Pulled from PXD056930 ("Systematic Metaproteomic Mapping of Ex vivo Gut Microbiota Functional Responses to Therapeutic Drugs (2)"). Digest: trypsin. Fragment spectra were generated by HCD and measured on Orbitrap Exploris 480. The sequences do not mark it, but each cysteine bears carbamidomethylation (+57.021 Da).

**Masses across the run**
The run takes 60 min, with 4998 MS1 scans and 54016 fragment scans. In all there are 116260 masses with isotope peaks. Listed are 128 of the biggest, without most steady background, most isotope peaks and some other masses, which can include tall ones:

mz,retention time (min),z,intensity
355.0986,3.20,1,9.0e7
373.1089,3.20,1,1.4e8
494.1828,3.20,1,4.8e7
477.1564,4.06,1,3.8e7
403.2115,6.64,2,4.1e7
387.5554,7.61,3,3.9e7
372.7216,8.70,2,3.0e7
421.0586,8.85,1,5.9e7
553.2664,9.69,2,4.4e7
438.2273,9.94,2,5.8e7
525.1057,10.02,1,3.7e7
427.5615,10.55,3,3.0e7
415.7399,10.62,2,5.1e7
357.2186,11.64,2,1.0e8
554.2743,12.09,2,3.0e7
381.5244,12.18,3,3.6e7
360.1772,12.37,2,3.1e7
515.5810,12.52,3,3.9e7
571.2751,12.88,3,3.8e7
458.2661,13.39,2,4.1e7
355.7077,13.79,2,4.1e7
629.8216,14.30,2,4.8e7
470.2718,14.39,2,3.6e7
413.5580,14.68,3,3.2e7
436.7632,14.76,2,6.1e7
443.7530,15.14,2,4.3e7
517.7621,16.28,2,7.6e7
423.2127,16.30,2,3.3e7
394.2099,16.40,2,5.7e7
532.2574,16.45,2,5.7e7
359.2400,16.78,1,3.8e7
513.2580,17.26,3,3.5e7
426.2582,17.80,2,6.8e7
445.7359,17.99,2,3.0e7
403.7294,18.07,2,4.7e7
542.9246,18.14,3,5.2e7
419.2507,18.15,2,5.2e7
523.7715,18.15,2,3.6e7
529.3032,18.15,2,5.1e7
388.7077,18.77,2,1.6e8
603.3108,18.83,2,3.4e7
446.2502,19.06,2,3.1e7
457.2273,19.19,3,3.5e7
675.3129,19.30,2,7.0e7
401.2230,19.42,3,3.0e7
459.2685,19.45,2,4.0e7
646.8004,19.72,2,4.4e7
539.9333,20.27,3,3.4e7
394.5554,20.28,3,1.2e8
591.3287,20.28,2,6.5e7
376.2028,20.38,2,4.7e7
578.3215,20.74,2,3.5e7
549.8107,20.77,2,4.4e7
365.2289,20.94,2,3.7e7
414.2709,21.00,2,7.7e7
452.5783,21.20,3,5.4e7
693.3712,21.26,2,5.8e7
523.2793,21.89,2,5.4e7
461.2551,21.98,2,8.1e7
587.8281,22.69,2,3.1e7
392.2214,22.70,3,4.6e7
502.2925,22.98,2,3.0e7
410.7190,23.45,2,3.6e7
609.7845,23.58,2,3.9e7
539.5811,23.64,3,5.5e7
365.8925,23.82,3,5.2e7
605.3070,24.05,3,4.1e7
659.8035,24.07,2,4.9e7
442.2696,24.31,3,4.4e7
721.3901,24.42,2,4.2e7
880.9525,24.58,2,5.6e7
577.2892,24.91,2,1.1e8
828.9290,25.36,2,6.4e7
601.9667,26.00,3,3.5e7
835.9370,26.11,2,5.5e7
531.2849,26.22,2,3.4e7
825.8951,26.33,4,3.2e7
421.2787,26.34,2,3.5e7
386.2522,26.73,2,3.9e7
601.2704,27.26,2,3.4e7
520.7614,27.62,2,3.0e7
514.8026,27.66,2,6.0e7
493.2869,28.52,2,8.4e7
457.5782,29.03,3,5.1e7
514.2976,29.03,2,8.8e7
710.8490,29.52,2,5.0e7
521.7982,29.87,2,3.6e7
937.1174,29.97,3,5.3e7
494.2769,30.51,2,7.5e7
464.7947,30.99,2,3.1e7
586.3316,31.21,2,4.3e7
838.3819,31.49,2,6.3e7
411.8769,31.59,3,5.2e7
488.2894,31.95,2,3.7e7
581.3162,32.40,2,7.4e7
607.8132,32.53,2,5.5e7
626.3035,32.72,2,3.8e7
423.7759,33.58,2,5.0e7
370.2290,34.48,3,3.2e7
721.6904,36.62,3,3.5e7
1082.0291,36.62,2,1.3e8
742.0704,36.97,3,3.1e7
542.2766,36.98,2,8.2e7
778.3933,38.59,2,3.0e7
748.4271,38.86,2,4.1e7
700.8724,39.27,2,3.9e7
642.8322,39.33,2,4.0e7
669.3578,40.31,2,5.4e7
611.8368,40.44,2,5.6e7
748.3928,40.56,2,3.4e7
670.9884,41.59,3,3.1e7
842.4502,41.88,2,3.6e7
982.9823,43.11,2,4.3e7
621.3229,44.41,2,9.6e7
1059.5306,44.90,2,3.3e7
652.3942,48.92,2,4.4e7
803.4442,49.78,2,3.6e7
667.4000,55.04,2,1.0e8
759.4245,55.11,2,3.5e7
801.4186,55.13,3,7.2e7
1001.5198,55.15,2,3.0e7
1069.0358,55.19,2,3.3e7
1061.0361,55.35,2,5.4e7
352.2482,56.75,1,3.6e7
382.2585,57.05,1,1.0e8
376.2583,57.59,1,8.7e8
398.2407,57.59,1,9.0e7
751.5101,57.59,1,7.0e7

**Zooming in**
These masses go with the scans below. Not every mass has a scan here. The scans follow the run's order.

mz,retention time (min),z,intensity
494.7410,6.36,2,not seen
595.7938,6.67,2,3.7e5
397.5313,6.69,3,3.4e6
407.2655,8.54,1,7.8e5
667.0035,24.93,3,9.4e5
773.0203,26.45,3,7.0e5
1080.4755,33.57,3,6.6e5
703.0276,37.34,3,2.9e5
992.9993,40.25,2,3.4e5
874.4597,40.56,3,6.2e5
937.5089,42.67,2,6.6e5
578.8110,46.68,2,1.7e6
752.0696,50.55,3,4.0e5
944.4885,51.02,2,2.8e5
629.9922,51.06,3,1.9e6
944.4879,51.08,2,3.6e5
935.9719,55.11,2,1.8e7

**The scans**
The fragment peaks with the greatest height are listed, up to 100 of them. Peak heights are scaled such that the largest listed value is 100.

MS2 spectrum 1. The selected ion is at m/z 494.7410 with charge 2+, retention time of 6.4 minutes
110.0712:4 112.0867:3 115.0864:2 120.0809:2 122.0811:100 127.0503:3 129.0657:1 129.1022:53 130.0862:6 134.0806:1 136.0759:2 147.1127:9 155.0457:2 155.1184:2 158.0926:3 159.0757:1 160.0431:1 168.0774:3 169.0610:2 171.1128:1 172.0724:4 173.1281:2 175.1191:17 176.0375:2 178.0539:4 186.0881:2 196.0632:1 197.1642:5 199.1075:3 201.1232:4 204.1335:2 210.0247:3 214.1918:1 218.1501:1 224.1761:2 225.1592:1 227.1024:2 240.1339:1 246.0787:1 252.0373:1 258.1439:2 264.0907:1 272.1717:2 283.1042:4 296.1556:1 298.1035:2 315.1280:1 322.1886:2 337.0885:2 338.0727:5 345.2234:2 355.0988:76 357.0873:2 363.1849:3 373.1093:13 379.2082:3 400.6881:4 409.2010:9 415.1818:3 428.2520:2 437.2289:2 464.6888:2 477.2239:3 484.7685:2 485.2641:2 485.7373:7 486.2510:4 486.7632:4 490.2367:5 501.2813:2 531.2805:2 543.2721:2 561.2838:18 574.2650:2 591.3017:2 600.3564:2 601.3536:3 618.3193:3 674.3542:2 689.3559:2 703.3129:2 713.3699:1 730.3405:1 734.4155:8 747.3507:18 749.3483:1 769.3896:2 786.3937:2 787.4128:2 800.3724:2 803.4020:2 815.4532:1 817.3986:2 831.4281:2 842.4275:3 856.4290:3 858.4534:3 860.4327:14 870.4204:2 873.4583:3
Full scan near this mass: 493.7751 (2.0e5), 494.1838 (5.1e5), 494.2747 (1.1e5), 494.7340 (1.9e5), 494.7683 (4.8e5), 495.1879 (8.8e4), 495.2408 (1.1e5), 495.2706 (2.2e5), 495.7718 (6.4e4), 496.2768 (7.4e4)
Assignments: nothing assigned
Assignment: no confident match

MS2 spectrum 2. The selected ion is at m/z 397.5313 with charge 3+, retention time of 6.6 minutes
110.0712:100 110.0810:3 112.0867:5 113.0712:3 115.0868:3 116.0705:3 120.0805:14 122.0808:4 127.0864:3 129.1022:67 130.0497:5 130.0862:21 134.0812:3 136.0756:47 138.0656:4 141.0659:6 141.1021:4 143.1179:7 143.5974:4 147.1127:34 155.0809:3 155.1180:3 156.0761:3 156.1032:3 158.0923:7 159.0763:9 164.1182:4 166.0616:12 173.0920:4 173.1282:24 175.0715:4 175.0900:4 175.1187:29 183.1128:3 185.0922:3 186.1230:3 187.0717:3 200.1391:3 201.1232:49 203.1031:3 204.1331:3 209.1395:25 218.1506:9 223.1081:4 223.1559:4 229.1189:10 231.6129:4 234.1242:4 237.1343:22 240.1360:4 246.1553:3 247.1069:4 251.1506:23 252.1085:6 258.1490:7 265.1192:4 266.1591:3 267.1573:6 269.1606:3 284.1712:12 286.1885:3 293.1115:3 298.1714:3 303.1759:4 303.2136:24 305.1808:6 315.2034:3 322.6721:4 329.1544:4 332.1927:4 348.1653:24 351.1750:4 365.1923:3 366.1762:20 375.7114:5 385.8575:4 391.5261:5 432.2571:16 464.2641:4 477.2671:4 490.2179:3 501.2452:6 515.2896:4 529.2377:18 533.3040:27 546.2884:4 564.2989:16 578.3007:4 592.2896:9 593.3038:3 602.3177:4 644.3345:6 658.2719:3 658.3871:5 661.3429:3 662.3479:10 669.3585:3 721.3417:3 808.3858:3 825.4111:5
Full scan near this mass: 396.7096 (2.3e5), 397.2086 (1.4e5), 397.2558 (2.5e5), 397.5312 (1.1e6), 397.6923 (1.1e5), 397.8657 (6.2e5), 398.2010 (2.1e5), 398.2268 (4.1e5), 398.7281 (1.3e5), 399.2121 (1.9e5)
Assignments:
110.0712	imm H
112.0867	imm R-17
136.0756	imm Y
143.5974	y2-17^2
158.0923	y1-17
175.1187	y1
201.1232	internal VE-28
209.1395	a2
229.1189	internal VE
237.1343	b2
258.1490	y4-18^2
265.1192	b4^2
267.1573	y4^2
286.1885	y2-17
293.1115	internal EY
303.2136	y2
322.6721	y5-18^2
348.1653	b3-18
366.1762	b3
391.5261	p-18^3
432.2571	y3
501.2452	a4
515.2896	y4-18
529.2377	b4
533.3040	y4
644.3345	y5-18
658.2719	b5
662.3479	y5
808.3858	y6-17
825.4111	y6
Assignment: HVEYETEKR
Estimated confidence: 99%

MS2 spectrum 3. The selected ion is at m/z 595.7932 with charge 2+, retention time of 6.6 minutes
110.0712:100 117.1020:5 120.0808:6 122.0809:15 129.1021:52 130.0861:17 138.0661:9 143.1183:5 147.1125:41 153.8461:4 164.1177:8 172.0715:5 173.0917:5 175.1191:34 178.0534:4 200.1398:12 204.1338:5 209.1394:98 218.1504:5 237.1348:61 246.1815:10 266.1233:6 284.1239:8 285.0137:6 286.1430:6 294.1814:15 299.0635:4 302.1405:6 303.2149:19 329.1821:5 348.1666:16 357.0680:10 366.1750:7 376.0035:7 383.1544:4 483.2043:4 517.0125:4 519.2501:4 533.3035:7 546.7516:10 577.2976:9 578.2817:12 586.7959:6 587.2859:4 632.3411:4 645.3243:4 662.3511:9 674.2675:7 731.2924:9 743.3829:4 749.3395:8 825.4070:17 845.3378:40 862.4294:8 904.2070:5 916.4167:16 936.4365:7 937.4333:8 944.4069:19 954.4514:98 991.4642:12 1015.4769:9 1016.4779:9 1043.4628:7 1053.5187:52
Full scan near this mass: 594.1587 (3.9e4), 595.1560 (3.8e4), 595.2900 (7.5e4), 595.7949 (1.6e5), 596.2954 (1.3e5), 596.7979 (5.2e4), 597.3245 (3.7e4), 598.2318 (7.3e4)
Same neutral mass as scan 2, at another charge and at about the same time. Recurring here: that scan's b2, b3, y1, y2, y4, y5 and y6.
Assignments:
110.0712	imm H
175.1191	y1
209.1394	a2
237.1348	b2
303.2149	y2
348.1666	b3-18
366.1750	b3
533.3035	y4
586.7959	p-18^2
587.2859	p-17^2
645.3243	y5-17
662.3511	y5
825.4070	y6
936.4365	y7-18
937.4333	y7-17
954.4514	y7
1016.4779	b8
1053.5187	y8
Assignment: HVEYETEKR
Estimated confidence: 99%

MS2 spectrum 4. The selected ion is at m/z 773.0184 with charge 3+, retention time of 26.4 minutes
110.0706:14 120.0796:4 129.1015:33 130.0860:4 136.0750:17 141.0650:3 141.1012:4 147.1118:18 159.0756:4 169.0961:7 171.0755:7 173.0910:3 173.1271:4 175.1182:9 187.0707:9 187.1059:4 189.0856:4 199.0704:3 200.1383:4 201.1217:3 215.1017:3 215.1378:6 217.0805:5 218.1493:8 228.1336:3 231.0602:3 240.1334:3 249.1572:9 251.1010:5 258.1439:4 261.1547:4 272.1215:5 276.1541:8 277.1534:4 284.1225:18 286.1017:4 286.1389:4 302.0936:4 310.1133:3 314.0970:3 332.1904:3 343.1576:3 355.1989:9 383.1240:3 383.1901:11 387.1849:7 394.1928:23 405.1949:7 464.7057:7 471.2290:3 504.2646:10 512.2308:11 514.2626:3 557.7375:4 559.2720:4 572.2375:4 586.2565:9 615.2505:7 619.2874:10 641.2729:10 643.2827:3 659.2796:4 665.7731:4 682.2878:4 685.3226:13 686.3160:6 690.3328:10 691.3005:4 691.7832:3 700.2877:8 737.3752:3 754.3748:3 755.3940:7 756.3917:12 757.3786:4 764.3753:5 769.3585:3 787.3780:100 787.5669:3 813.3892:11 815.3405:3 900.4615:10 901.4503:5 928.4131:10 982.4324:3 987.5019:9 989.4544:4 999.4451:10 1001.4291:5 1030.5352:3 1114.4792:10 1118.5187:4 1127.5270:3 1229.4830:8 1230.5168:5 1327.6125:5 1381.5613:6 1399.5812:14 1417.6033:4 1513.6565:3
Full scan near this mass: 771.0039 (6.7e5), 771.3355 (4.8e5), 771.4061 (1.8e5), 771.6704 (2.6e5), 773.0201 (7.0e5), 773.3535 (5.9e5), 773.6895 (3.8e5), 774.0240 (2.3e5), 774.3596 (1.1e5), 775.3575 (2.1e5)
Assignments:
110.0706	imm H
129.1015	y1-18
130.0860	y1-17
136.0750	imm Y
141.1012	internal PA-28
147.1118	y1
159.0756	internal DA-28
169.0961	internal PA
171.0755	internal TS-18
173.1271	internal SI-28
187.0707	internal DA
187.1059	internal DV-28
189.0856	internal TS
199.0704	internal DT-18
200.1383	internal VQ-28
201.1217	internal SI
215.1017	internal DV
217.0805	internal DT
228.1336	internal VQ
231.0602	internal DD
249.1572	a2
258.1439	y2-18
276.1541	y2
277.1534	b2
284.1225	internal PAD
286.1389	internal ADV
302.0936	internal DAD
310.1133	internal GHD
343.1576	internal DVQ
383.1901	internal PADV
387.1849	y3-18
394.1928	y7^2
405.1949	y3
464.7057	b8^2
471.2290	b4
504.2646	y4
512.2308	internal PADVE
557.7375	b10^2
586.2565	b5
615.2505	b11^2
619.2874	y5
641.2729	internal PADVEE
665.7731	b12^2
685.3226	b6
686.3160	y13-18^2
690.3328	y6
700.2877	b13-18^2
769.3585	y7-18
787.3780	y7
813.3892	b7
900.4615	y8
928.4131	b8
982.4324	b9-17
987.5019	y9
999.4451	b9
1114.4792	b10
1229.4830	b11
1399.5812	b13-18
1417.6033	b13
1513.6565	b14-17
Assignment: IYGHDVQDADDTSIPADVEEK
Estimated confidence: 99%

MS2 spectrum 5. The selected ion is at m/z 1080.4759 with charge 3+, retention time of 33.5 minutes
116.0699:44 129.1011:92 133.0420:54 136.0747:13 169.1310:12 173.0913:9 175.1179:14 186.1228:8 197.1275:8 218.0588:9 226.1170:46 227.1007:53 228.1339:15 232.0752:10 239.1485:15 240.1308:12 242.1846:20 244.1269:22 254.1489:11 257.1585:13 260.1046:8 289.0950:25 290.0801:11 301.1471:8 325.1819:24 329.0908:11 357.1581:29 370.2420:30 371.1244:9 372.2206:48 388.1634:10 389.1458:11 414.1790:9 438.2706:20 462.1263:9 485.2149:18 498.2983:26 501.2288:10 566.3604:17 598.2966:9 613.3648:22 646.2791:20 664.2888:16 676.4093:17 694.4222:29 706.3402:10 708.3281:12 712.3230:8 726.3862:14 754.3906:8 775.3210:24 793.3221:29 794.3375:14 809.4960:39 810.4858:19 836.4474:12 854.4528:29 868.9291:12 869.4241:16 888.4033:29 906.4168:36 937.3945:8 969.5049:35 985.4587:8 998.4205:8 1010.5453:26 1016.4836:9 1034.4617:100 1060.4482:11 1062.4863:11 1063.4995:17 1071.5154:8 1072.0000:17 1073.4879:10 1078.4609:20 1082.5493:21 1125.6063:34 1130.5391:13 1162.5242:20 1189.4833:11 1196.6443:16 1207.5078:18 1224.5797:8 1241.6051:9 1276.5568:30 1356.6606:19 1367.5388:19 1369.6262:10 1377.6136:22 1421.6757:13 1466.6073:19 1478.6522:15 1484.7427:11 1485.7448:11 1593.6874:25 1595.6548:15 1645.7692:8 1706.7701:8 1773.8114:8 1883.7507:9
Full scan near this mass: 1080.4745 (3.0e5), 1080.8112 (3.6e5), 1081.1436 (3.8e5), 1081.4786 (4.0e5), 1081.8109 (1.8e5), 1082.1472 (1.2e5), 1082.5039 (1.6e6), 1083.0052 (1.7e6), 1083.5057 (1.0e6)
Assignments:
116.0699	y1
133.0420	imm C(cam)
136.0747	imm Y
173.0913	a2
226.1170	y2-18
227.1007	y2-17
228.1339	internal AGV
244.1269	y2
254.1489	internal PVG
289.0950	internal CGA
301.1471	internal DGK
357.1581	internal VCP
370.2420	internal IKQ
372.2206	y3
388.1634	b7-18^2
389.1458	internal ECV
414.1790	internal GVCP
438.2706	internal PVGAI
462.1263	internal GDEC
501.2288	b5
566.3604	internal PVGAIK
613.3648	y6
646.2791	b6-18
664.2888	b6
775.3210	b7-18
793.3221	b7
809.4960	y8
888.4033	b8-18
906.4168	b8
969.5049	y9
1060.4482	b10-18
1078.4609	b10
1125.6063	y11
1189.4833	b11-18
1196.6443	y12
1207.5078	b11
1356.6606	y13
1367.5388	b12
1466.6073	b13
1484.7427	y15
1485.7448	y15 iso1
1595.6548	b14
1773.8114	y17
1883.7507	b17
Assignment: EADGKYEIGDECVECGACAGVCPVGAIKQP
Estimated confidence: 99%

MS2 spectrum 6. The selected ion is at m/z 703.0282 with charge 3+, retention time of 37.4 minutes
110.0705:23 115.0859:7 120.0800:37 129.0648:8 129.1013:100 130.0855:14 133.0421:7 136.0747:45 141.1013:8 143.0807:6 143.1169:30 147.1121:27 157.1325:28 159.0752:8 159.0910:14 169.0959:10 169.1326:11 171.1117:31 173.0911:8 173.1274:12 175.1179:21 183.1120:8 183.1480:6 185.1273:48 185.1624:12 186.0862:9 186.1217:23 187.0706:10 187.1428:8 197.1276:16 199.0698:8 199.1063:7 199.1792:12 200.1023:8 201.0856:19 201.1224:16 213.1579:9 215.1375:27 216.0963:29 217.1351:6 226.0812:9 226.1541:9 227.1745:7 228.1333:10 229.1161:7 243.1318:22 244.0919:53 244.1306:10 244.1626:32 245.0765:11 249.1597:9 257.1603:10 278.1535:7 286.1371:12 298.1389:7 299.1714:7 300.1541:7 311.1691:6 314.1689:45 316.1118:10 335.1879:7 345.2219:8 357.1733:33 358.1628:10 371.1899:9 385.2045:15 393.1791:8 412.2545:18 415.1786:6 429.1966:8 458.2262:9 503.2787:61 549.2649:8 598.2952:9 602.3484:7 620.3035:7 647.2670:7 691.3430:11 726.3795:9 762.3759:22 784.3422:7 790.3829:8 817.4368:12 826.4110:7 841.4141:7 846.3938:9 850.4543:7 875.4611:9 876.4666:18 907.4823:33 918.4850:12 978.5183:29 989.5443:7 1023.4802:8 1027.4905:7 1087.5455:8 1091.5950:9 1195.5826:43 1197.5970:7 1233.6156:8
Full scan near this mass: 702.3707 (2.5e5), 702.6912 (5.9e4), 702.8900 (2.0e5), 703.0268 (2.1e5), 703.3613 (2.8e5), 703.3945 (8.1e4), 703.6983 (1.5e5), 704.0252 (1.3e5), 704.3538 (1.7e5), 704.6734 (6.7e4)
Assignments:
129.1013	y1-18
130.0855	y1-17
147.1121	y1
159.0910	imm W
216.0963	a2
226.0812	b2-18
226.1541	y2-18
244.0919	b2
244.1626	y2
257.1603	internal AGK
300.1541	internal VAE
357.1733	b3
371.1899	internal VAEA
412.2545	y4
598.2952	y10^2
691.3430	b13^2
726.3795	y6
784.3422	internal PAWDWQ
826.4110	y15^2
841.4141	y7
1027.4905	y8
1195.5826	y10
Assignment: NELVAEAGKPAWDWQPAPK
Estimated confidence: 99%

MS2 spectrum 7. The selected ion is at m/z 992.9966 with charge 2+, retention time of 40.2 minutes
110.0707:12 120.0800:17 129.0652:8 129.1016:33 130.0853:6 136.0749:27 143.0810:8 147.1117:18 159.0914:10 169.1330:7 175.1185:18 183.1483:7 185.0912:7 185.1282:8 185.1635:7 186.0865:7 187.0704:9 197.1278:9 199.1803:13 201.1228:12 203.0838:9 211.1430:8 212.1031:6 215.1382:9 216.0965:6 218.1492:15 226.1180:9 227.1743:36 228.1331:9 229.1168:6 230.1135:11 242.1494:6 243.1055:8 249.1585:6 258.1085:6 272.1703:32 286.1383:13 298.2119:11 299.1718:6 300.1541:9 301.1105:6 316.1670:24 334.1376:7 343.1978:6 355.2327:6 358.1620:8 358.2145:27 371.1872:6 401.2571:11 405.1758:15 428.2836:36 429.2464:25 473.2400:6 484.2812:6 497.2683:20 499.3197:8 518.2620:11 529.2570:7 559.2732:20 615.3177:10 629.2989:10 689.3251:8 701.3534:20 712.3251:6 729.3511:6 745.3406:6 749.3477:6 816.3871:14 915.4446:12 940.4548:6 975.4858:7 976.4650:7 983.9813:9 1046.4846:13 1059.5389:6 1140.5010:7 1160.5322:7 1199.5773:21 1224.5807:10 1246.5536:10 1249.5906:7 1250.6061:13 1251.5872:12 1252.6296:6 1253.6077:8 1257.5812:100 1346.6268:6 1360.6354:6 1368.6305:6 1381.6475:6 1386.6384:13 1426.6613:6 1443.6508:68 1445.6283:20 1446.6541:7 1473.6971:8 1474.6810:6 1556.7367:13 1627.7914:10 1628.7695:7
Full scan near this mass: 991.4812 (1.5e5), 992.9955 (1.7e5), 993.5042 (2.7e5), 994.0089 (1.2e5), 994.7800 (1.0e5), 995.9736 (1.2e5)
Assignments:
175.1185	y1
199.1803	a2
227.1743	b2
242.1494	internal AIG
272.1703	y2
300.1541	internal IGE
316.1670	internal LMA
358.2145	b3
401.2571	a4
429.2464	b4
629.2989	y11^2
701.3534	y6
816.3871	y7
915.4446	y8
983.9813	p-18^2
1046.4846	y9
1160.5322	y10
1257.5812	y11
1368.6305	b13-17
1386.6384	y12
1443.6508	y13
1556.7367	y14
1627.7914	y15
Assignment: LLMAIGEPNMVDTAQEPR
Estimated confidence: 99%

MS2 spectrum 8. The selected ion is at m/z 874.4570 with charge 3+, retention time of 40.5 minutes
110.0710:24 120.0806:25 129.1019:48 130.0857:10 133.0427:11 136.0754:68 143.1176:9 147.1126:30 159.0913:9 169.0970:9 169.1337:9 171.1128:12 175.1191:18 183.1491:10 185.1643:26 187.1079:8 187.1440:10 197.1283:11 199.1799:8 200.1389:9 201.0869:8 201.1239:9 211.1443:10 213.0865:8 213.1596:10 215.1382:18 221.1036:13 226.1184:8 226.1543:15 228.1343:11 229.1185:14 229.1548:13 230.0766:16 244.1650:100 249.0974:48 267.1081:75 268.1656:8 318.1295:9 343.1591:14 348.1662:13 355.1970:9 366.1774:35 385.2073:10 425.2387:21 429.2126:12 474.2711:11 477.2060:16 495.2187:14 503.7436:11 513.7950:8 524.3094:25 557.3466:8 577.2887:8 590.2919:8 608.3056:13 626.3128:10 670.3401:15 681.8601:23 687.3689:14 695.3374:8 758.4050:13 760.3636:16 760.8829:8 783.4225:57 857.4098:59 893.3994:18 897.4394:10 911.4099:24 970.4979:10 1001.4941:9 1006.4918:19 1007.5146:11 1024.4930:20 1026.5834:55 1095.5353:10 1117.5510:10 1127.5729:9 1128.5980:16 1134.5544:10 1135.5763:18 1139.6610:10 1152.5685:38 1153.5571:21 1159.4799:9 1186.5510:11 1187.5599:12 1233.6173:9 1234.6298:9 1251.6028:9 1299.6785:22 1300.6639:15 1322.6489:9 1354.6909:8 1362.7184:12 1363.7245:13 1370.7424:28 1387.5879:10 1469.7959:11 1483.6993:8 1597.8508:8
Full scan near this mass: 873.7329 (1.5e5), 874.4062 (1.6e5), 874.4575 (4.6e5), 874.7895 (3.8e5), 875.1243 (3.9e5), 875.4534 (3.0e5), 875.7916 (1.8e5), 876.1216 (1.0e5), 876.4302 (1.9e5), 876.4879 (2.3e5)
Assignments:
110.0710	imm H
129.1019	y1-18
130.0857	y1-17
133.0427	imm C(cam)
143.1176	internal VA-28
147.1126	y1
171.1128	internal VA
183.1491	internal LP-28
187.1440	internal TI-28
197.1283	internal TI-18
200.1389	internal QV-28
201.1239	internal LS
211.1443	internal LP
215.1382	internal TI
226.1543	y2-18
228.1343	internal QV
229.1185	internal VE
244.1650	y2
249.0974	b2-18
267.1081	b2
348.1662	b6^2
355.1970	internal PEK
366.1774	b3
477.2060	b4-18
495.2187	b4
503.7436	b9-18^2
513.7950	y9^2
590.2919	b5-18
608.3056	b5
626.3128	b11^2
670.3401	internal PEKDSL
695.3374	b6
893.3994	b8-18
911.4099	b8
1006.4918	b9-18
1007.5146	y18^2
1024.4930	b9
1026.5834	y9
1128.5980	y20^2
1134.5544	b10-18
1139.6610	y10
1152.5685	b10
1233.6173	b11-18
1234.6298	b11-18 iso1
1251.6028	b11
1299.6785	y11
1322.6489	b12
1370.7424	y12
1469.7959	y13
1597.8508	y14
Assignment: EHVELSDTIQVACLPEKDSLLPK
Estimated confidence: 99%

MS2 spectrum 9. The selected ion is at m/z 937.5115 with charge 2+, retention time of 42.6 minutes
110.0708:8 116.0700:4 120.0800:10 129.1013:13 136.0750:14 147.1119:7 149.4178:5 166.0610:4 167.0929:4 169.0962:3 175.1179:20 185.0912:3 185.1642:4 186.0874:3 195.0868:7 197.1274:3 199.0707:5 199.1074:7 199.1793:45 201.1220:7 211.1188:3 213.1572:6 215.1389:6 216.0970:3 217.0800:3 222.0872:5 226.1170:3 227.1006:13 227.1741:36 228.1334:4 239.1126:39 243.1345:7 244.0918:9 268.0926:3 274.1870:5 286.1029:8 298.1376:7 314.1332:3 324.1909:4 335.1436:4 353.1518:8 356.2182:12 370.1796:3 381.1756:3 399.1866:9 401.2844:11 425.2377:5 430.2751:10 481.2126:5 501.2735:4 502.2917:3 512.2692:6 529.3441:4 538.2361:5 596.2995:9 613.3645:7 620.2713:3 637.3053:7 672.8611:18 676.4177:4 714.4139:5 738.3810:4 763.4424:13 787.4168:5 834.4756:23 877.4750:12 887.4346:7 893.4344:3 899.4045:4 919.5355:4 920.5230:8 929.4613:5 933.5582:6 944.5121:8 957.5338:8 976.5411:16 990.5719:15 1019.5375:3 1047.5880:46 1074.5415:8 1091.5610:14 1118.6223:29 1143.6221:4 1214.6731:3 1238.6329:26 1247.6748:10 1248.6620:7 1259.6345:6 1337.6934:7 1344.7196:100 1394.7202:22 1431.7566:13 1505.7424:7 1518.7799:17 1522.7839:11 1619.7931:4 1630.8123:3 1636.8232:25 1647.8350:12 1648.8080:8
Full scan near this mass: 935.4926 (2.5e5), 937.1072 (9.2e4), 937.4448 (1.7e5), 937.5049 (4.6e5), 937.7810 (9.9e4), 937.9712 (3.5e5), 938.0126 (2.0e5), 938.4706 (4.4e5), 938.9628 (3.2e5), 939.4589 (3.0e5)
Assignments:
120.0800	imm F
175.1179	y1
185.0912	internal SP
186.0874	internal AGG
199.0707	internal ES-18
199.1074	internal PE-28
199.1793	a2
215.1389	internal IE-28
217.0800	internal ES
227.1006	internal PE
227.1741	b2
228.1334	internal GVA
243.1345	internal IE
274.1870	y2
298.1376	internal PEA
314.1332	internal SPE
356.2182	b3
425.2377	b4-18
430.2751	y4
512.2692	b5-18
529.3441	y5
672.8611	y14^2
676.4177	y6
763.4424	y7
834.4756	y8
933.5582	y9
990.5719	y10
1047.5880	y11
1118.6223	y12
1247.6748	y13
1344.7196	y14
1431.7566	y15
1518.7799	y16
1630.8123	y17-17
1647.8350	y17
Assignment: LIESSPEAGGVASFVGVVR
Estimated confidence: 90%
Probably co-isolated: THNQGVFDVYTPDILR/2 at m/z 937.98, with b2 239.1126, y3 401.2844, b4 481.2126, b5 538.2361, y5 613.3645, b6 637.3053, y6 714.4139, y7 877.4750, y8 976.5411, y9 1091.5610, y10 1238.6329, y12 1394.7202, y13 1522.7839, y14 1636.8232

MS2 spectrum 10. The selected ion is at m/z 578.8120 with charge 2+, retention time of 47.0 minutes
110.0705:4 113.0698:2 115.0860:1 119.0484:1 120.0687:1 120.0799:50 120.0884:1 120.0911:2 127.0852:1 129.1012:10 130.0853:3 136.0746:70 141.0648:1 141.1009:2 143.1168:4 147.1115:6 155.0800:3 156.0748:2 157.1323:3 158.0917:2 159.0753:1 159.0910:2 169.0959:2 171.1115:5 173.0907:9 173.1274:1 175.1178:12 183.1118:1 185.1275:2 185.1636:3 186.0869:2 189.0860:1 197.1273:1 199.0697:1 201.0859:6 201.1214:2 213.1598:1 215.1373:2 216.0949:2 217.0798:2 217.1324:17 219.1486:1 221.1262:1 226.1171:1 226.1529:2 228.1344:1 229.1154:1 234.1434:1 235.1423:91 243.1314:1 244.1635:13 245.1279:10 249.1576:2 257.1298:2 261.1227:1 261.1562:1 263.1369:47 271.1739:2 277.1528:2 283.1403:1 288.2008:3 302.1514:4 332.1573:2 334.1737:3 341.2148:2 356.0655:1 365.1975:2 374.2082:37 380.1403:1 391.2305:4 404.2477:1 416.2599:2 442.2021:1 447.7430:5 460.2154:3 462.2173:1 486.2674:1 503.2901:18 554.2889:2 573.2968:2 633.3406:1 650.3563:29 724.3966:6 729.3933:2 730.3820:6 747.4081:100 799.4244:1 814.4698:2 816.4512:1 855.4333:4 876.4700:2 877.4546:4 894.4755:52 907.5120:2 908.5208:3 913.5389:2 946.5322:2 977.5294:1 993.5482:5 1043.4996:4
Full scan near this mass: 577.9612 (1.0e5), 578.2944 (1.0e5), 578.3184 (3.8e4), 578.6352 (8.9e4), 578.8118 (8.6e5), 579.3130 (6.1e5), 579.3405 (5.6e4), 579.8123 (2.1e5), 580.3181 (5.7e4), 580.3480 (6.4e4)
Assignments:
120.0799	imm F
136.0746	imm Y
158.0917	y1-17
175.1178	y1
216.0949	internal SQ
235.1423	a2
245.1279	b2-18
263.1369	b2
271.1739	y2-17
288.2008	y2
332.1573	internal PFS
374.2082	y6^2
416.2599	y3
447.7430	y7^2
460.2154	internal PFSQ
486.2674	y4-17
503.2901	y4
573.2968	internal PFSQL
650.3563	y5
729.3933	y6-18
730.3820	y6-17
747.4081	y6
876.4700	y7-18
877.4546	y7-17
894.4755	y7
993.5482	y8
Assignment: YVFPFSQLR
Estimated confidence: 99%

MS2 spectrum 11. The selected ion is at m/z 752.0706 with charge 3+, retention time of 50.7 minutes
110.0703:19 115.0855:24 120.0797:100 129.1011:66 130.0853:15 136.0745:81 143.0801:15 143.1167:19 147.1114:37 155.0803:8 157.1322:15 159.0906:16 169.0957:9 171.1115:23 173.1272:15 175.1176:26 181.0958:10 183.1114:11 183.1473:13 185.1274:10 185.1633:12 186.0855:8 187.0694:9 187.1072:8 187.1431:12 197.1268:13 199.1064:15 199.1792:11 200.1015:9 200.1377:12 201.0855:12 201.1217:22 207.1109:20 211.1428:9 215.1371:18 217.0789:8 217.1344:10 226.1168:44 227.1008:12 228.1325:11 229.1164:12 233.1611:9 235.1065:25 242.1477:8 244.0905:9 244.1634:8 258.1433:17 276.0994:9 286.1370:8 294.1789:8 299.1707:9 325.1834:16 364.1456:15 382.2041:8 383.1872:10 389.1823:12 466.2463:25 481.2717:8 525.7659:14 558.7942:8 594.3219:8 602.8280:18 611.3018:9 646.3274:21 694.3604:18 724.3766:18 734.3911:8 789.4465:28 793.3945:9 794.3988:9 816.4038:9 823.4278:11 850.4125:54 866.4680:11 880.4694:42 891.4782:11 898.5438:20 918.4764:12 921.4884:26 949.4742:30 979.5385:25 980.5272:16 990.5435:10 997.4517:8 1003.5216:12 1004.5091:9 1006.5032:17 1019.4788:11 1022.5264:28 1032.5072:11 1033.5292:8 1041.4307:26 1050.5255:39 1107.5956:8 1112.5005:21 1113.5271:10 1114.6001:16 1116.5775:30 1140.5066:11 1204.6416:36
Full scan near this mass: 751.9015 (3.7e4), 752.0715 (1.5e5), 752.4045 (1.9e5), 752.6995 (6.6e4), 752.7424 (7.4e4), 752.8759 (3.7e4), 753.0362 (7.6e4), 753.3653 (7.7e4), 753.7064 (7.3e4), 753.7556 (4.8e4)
Assignments:
120.0797	imm F
129.1011	y1-18
130.0853	y1-17
147.1114	y1
228.1325	internal VAG
258.1433	y2-18
286.1370	internal DVA
325.1834	internal PQV
382.2041	internal PQVG
466.2463	b9-18^2
481.2717	y9-18^2
525.7659	b10^2
594.3219	y11-17^2
602.8280	y11^2
611.3018	y5
646.3274	b6
694.3604	y13-17^2
724.3766	y6
793.3945	b7
794.3988	b7 iso1
850.4125	b8
880.4694	y8
918.4764	y18^2
921.4884	a9
949.4742	b9
979.5385	y9
1022.5264	a10
1032.5072	b10-18
1050.5255	b10
1107.5956	y10
1204.6416	y11
Assignment: RFDVAGFGVTPQVGVLFTSEK
Estimated confidence: 99%

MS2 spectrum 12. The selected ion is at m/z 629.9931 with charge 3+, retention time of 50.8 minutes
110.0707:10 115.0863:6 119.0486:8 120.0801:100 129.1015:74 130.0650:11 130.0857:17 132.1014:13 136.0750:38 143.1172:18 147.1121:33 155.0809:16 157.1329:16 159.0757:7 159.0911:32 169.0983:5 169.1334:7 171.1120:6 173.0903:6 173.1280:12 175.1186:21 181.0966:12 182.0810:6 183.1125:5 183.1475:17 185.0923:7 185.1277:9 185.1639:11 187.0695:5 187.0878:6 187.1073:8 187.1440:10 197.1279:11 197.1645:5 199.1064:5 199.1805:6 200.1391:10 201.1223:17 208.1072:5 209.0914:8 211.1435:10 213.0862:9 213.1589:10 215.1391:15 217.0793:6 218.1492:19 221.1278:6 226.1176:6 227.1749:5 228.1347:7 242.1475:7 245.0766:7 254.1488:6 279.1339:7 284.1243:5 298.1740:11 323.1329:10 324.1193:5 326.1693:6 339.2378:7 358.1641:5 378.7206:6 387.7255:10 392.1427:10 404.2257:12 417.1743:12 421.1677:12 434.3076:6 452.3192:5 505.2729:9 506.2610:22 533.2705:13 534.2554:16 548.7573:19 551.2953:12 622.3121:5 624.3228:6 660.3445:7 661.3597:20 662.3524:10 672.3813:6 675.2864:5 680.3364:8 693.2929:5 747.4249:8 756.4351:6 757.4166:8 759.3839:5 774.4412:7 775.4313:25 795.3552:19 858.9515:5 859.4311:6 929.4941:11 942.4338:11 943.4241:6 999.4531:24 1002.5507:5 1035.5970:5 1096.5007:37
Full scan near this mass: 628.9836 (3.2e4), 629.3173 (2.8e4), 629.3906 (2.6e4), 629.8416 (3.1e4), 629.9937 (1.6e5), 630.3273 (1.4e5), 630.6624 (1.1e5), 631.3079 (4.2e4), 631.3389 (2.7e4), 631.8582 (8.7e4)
Assignments:
120.0801	imm F
129.1015	y1-18
130.0857	y1-17
147.1121	y1
155.0809	internal PG
159.0911	imm W
183.1475	internal PI-28
185.0923	internal PD-28
200.1391	y2-18
201.1223	y2-17
208.1072	b2-18
209.0914	b2-17
211.1435	internal PI
213.0862	internal PD
217.0793	internal DE-28
218.1492	y2
226.1176	b2
245.0766	internal DE
323.1329	b3-18
324.1193	b3-17
326.1693	internal DPI
339.2378	internal PIK
387.7255	b7-18^2
392.1427	internal FDE
404.2257	y3
417.1743	internal PGFD
421.1677	b4-17
452.3192	internal PIKL
533.2705	b5-18
534.2554	b5-17
548.7573	y9^2
551.2953	y4
661.3597	b6-18
662.3524	b6-17
680.3364	y5
774.4412	b7-18
775.4313	b7-17
942.4338	y7
999.4531	y8
1096.5007	y9
Assignment: QPDPIKLPGFDEFWAK
Estimated confidence: 99%

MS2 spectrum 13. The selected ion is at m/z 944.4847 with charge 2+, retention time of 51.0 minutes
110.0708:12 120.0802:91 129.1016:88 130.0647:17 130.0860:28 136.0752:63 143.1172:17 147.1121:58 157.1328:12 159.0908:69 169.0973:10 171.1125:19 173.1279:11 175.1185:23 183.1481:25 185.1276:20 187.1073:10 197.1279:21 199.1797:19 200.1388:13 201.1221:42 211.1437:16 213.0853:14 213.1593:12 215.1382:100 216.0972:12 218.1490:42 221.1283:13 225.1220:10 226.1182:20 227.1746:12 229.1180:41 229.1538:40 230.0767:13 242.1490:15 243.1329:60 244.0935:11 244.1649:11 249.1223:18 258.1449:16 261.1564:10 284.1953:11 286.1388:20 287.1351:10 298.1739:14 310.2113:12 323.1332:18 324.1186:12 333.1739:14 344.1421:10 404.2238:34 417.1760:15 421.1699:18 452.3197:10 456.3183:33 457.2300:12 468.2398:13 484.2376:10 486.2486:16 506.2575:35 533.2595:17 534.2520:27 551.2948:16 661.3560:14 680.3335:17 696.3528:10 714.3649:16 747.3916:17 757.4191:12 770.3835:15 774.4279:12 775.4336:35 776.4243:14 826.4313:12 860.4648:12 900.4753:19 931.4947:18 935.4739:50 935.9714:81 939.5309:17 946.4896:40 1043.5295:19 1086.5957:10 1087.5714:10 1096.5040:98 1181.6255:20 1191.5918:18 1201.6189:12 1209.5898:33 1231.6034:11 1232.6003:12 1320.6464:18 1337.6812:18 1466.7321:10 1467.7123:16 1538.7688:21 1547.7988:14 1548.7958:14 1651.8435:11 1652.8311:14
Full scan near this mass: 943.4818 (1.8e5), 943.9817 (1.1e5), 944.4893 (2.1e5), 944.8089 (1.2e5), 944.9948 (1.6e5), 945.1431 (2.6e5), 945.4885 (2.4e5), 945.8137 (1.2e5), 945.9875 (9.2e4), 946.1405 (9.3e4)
The same neutral mass as scan 12, at another charge and at about the same time. Recurring here: scan 12's b2, y1, y2, y3, y4, y5 and y9.
Assignments:
120.0802	imm F
129.1016	y1-18
130.0860	y1-17
147.1121	y1
159.0908	imm W
200.1388	y2-18
201.1221	y2-17
218.1490	y2
226.1182	b2
323.1332	b3-18
324.1186	b3-17
404.2238	y3
417.1760	internal PGFD
421.1699	b4-17
452.3197	internal PIKL
534.2520	b5-17
551.2948	y4
661.3560	b6-18
680.3335	y5
774.4279	y13^2
775.4336	b7-17
935.4739	p-18^2
935.9714	p-17^2
1096.5040	y9
1191.5918	b11-17
1209.5898	y10
1320.6464	b12-17
1337.6812	b12
1466.7321	b13-18
1467.7123	b13-17
1547.7988	y13
1548.7958	y13 iso1
1652.8311	b14-18
Assignment: QPDPIKLPGFDEFWAK
Estimated confidence: 99%

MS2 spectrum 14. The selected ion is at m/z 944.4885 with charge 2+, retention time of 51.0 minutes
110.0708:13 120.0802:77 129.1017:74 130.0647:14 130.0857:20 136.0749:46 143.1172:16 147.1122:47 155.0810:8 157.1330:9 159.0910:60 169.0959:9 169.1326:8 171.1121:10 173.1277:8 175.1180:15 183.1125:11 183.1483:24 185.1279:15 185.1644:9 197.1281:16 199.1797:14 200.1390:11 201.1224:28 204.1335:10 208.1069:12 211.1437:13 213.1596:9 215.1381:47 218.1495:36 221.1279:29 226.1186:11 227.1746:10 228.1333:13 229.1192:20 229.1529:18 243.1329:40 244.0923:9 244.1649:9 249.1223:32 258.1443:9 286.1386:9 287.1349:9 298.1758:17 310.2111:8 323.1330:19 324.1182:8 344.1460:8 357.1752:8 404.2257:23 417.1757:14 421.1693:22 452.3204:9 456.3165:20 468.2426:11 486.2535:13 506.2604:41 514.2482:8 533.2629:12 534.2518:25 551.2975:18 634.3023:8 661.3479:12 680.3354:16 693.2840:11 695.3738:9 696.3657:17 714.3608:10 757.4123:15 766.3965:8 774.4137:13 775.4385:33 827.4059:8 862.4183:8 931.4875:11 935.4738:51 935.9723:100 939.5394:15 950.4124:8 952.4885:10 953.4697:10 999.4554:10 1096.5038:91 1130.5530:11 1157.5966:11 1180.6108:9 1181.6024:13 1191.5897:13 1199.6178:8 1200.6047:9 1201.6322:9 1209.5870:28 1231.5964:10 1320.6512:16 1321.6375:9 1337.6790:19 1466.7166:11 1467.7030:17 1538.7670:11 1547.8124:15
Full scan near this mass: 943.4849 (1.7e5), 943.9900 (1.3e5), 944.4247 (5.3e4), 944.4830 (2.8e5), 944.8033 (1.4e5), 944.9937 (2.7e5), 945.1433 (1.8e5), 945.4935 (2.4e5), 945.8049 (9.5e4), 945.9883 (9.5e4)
Same neutral mass as scan 12, in a different charge state and at about the same time. Shared peaks include scan 12's b2, y1, y2, y3, y4, y5, y8 and y9.
Assignments:
120.0802	imm F
129.1017	y1-18
130.0857	y1-17
147.1122	y1
155.0810	internal PG
159.0910	imm W
183.1483	internal PI-28
200.1390	y2-18
201.1224	y2-17
208.1069	b2-18
211.1437	internal PI
218.1495	y2
226.1186	b2
323.1330	b3-18
324.1182	b3-17
404.2257	y3
417.1757	internal PGFD
421.1693	b4-17
452.3204	internal PIKL
533.2629	b5-18
534.2518	b5-17
551.2975	y4
680.3354	y5
693.2840	internal PGFDEF
774.4137	y13^2
775.4385	b7-17
827.4059	b14-17^2
862.4183	b15-18^2
935.4738	p-18^2
935.9723	p-17^2
999.4554	y8
1096.5038	y9
1191.5897	b11-17
1209.5870	y10
1320.6512	b12-17
1337.6790	b12
1466.7166	b13-18
1467.7030	b13-17
1547.8124	y13
Assignment: QPDPIKLPGFDEFWAK
Estimated confidence: 99%

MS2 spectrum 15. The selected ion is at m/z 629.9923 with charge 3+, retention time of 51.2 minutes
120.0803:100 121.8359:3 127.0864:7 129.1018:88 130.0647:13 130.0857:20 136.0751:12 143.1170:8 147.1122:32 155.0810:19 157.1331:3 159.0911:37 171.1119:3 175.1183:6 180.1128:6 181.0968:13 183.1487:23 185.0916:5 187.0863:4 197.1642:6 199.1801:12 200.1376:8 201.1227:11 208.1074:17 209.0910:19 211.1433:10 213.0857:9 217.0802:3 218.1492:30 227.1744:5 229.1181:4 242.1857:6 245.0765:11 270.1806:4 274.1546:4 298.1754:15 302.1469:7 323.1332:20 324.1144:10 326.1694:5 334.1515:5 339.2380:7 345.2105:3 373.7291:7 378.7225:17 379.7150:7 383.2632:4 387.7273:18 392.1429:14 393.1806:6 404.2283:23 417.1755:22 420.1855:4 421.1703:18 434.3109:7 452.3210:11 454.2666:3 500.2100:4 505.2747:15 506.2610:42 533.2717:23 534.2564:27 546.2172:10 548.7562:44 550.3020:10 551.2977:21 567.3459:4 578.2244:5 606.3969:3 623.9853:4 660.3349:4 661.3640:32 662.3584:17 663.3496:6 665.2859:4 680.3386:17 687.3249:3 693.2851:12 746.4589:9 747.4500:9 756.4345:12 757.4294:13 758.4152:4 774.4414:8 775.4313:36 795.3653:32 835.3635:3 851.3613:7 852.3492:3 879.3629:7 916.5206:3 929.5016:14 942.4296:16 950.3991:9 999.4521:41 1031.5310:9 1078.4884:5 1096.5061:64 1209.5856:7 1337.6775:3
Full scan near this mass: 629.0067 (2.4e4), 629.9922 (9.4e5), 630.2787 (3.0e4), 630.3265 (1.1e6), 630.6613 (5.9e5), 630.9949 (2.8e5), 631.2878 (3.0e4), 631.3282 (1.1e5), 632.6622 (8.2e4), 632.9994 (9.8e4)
Same neutral mass as scan 13, at another charge and at about the same time. Shared peaks include that scan's b12, y1, y2, y3, y4, y5, y9 and y10.
Assignments:
120.0803	imm F
127.0864	internal PG-28
129.1018	y1-18
130.0857	y1-17
147.1122	y1
155.0810	internal PG
159.0911	imm W
183.1487	internal PI-28
185.0916	internal PD-28
200.1376	y2-18
201.1227	y2-17
208.1074	b2-18
209.0910	b2-17
211.1433	internal PI
213.0857	internal PD
217.0802	internal DE-28
218.1492	y2
242.1857	internal IK
245.0765	internal DE
302.1469	internal PGF
323.1332	b3-18
324.1144	b3-17
326.1694	internal DPI
334.1515	internal FW
339.2380	internal PIK
387.7273	b7-18^2
392.1429	internal FDE
404.2283	y3
417.1755	internal PGFD
420.1855	b4-18
421.1703	b4-17
452.3210	internal PIKL
454.2666	internal DPIK
533.2717	b5-18
534.2564	b5-17
546.2172	internal PGFDE
548.7562	y9^2
551.2977	y4
578.2244	internal DEFW
606.3969	internal PIKLPG
623.9853	p-18^3
660.3349	b12-18^2
661.3640	b6-18
680.3386	y5
693.2851	internal PGFDEF
774.4414	b7-18
775.4313	b7-17
795.3653	y6
929.5016	b9-17
942.4296	y7
999.4521	y8
1078.4884	y9-18
1096.5061	y9
1209.5856	y10
1337.6775	b12
Assignment: QPDPIKLPGFDEFWAK
Estimated confidence: 99%

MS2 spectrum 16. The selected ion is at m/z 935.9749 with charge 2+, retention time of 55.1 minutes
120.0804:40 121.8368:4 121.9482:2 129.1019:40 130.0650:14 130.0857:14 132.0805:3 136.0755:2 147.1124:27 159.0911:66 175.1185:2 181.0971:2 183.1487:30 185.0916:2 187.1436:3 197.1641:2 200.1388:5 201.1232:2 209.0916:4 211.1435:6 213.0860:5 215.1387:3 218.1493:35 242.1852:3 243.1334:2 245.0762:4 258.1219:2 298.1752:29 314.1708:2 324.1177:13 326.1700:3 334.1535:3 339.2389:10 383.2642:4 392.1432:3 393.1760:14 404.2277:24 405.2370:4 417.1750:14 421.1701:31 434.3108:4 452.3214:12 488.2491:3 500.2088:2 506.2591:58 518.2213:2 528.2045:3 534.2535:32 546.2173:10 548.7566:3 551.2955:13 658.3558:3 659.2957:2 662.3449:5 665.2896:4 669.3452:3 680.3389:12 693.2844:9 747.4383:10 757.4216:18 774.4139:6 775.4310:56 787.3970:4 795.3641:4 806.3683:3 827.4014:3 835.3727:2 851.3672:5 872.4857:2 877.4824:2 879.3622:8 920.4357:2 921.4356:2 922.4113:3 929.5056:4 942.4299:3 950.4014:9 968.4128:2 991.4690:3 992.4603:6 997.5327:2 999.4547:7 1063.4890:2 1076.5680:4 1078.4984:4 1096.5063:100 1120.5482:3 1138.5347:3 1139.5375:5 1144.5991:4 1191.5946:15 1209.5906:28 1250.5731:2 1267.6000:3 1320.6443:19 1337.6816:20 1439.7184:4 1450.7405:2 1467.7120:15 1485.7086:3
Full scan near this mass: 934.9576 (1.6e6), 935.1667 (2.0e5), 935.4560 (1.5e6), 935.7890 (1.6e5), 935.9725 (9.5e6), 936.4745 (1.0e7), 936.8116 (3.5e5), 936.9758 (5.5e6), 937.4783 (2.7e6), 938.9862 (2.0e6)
Against scan 13, this peptide measures about 17.02 Da lighter. The peaks in common include scan 13's y1, y2, y3, y4, y5, y9, y10 and y13^2. Moved by the same mass: scan 13's b2 to 209.0916, b12 to 1320.6443.
Assignments:
120.0804	imm F
129.1019	y1-18
130.0857	y1-17
147.1124	y1
159.0911	imm W
181.0971	a2
183.1487	internal PI-28
185.0916	internal PD-28
200.1388	y2-18
201.1232	y2-17
209.0916	b2
211.1435	internal PI
213.0860	internal PD
218.1493	y2
242.1852	internal IK
245.0762	internal DE
258.1219	internal WA
324.1177	b3
326.1700	internal DPI
334.1535	internal FW
339.2389	internal PIK
392.1432	internal FDE
393.1760	a4
404.2277	y3
417.1750	internal PGFD
421.1701	b4
452.3214	internal PIKL
506.2591	a5
534.2535	b5
546.2173	internal PGFDE
548.7566	y9^2
551.2955	y4
662.3449	b6
669.3452	y11^2
680.3389	y5
693.2844	internal PGFDEF
747.4383	a7
757.4216	b7-18
774.4139	y13^2
775.4310	b7
795.3641	y6
827.4014	b14^2
872.4857	b8
929.5056	b9
942.4299	y7
999.4547	y8
1076.5680	b10
1078.4984	y9-18
1096.5063	y9
1191.5946	b11
1209.5906	y10
1320.6443	b12
1337.6816	y11
1439.7184	a13
1467.7120	b13
Assignment: (pyro)-QPDPIKLPGFDEFWAK
Estimated confidence: 99%

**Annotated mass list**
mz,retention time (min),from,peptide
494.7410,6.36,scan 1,no label
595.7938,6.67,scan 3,HVEYETEKR
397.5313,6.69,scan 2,HVEYETEKR
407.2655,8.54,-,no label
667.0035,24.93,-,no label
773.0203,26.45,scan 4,IYGHDVQDADDTSIPADVEEK
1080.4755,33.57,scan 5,EADGKYEIGDECVECGACAGVCPVGAIKQP
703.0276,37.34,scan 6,NELVAEAGKPAWDWQPAPK
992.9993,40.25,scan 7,LLMAIGEPNMVDTAQEPR
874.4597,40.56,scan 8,EHVELSDTIQVACLPEKDSLLPK
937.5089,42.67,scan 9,LIESSPEAGGVASFVGVVR
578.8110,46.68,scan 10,YVFPFSQLR
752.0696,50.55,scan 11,RFDVAGFGVTPQVGVLFTSEK
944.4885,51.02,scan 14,QPDPIKLPGFDEFWAK
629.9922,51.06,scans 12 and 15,QPDPIKLPGFDEFWAK
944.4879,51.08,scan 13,QPDPIKLPGFDEFWAK
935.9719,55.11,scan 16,(pyro)-QPDPIKLPGFDEFWAK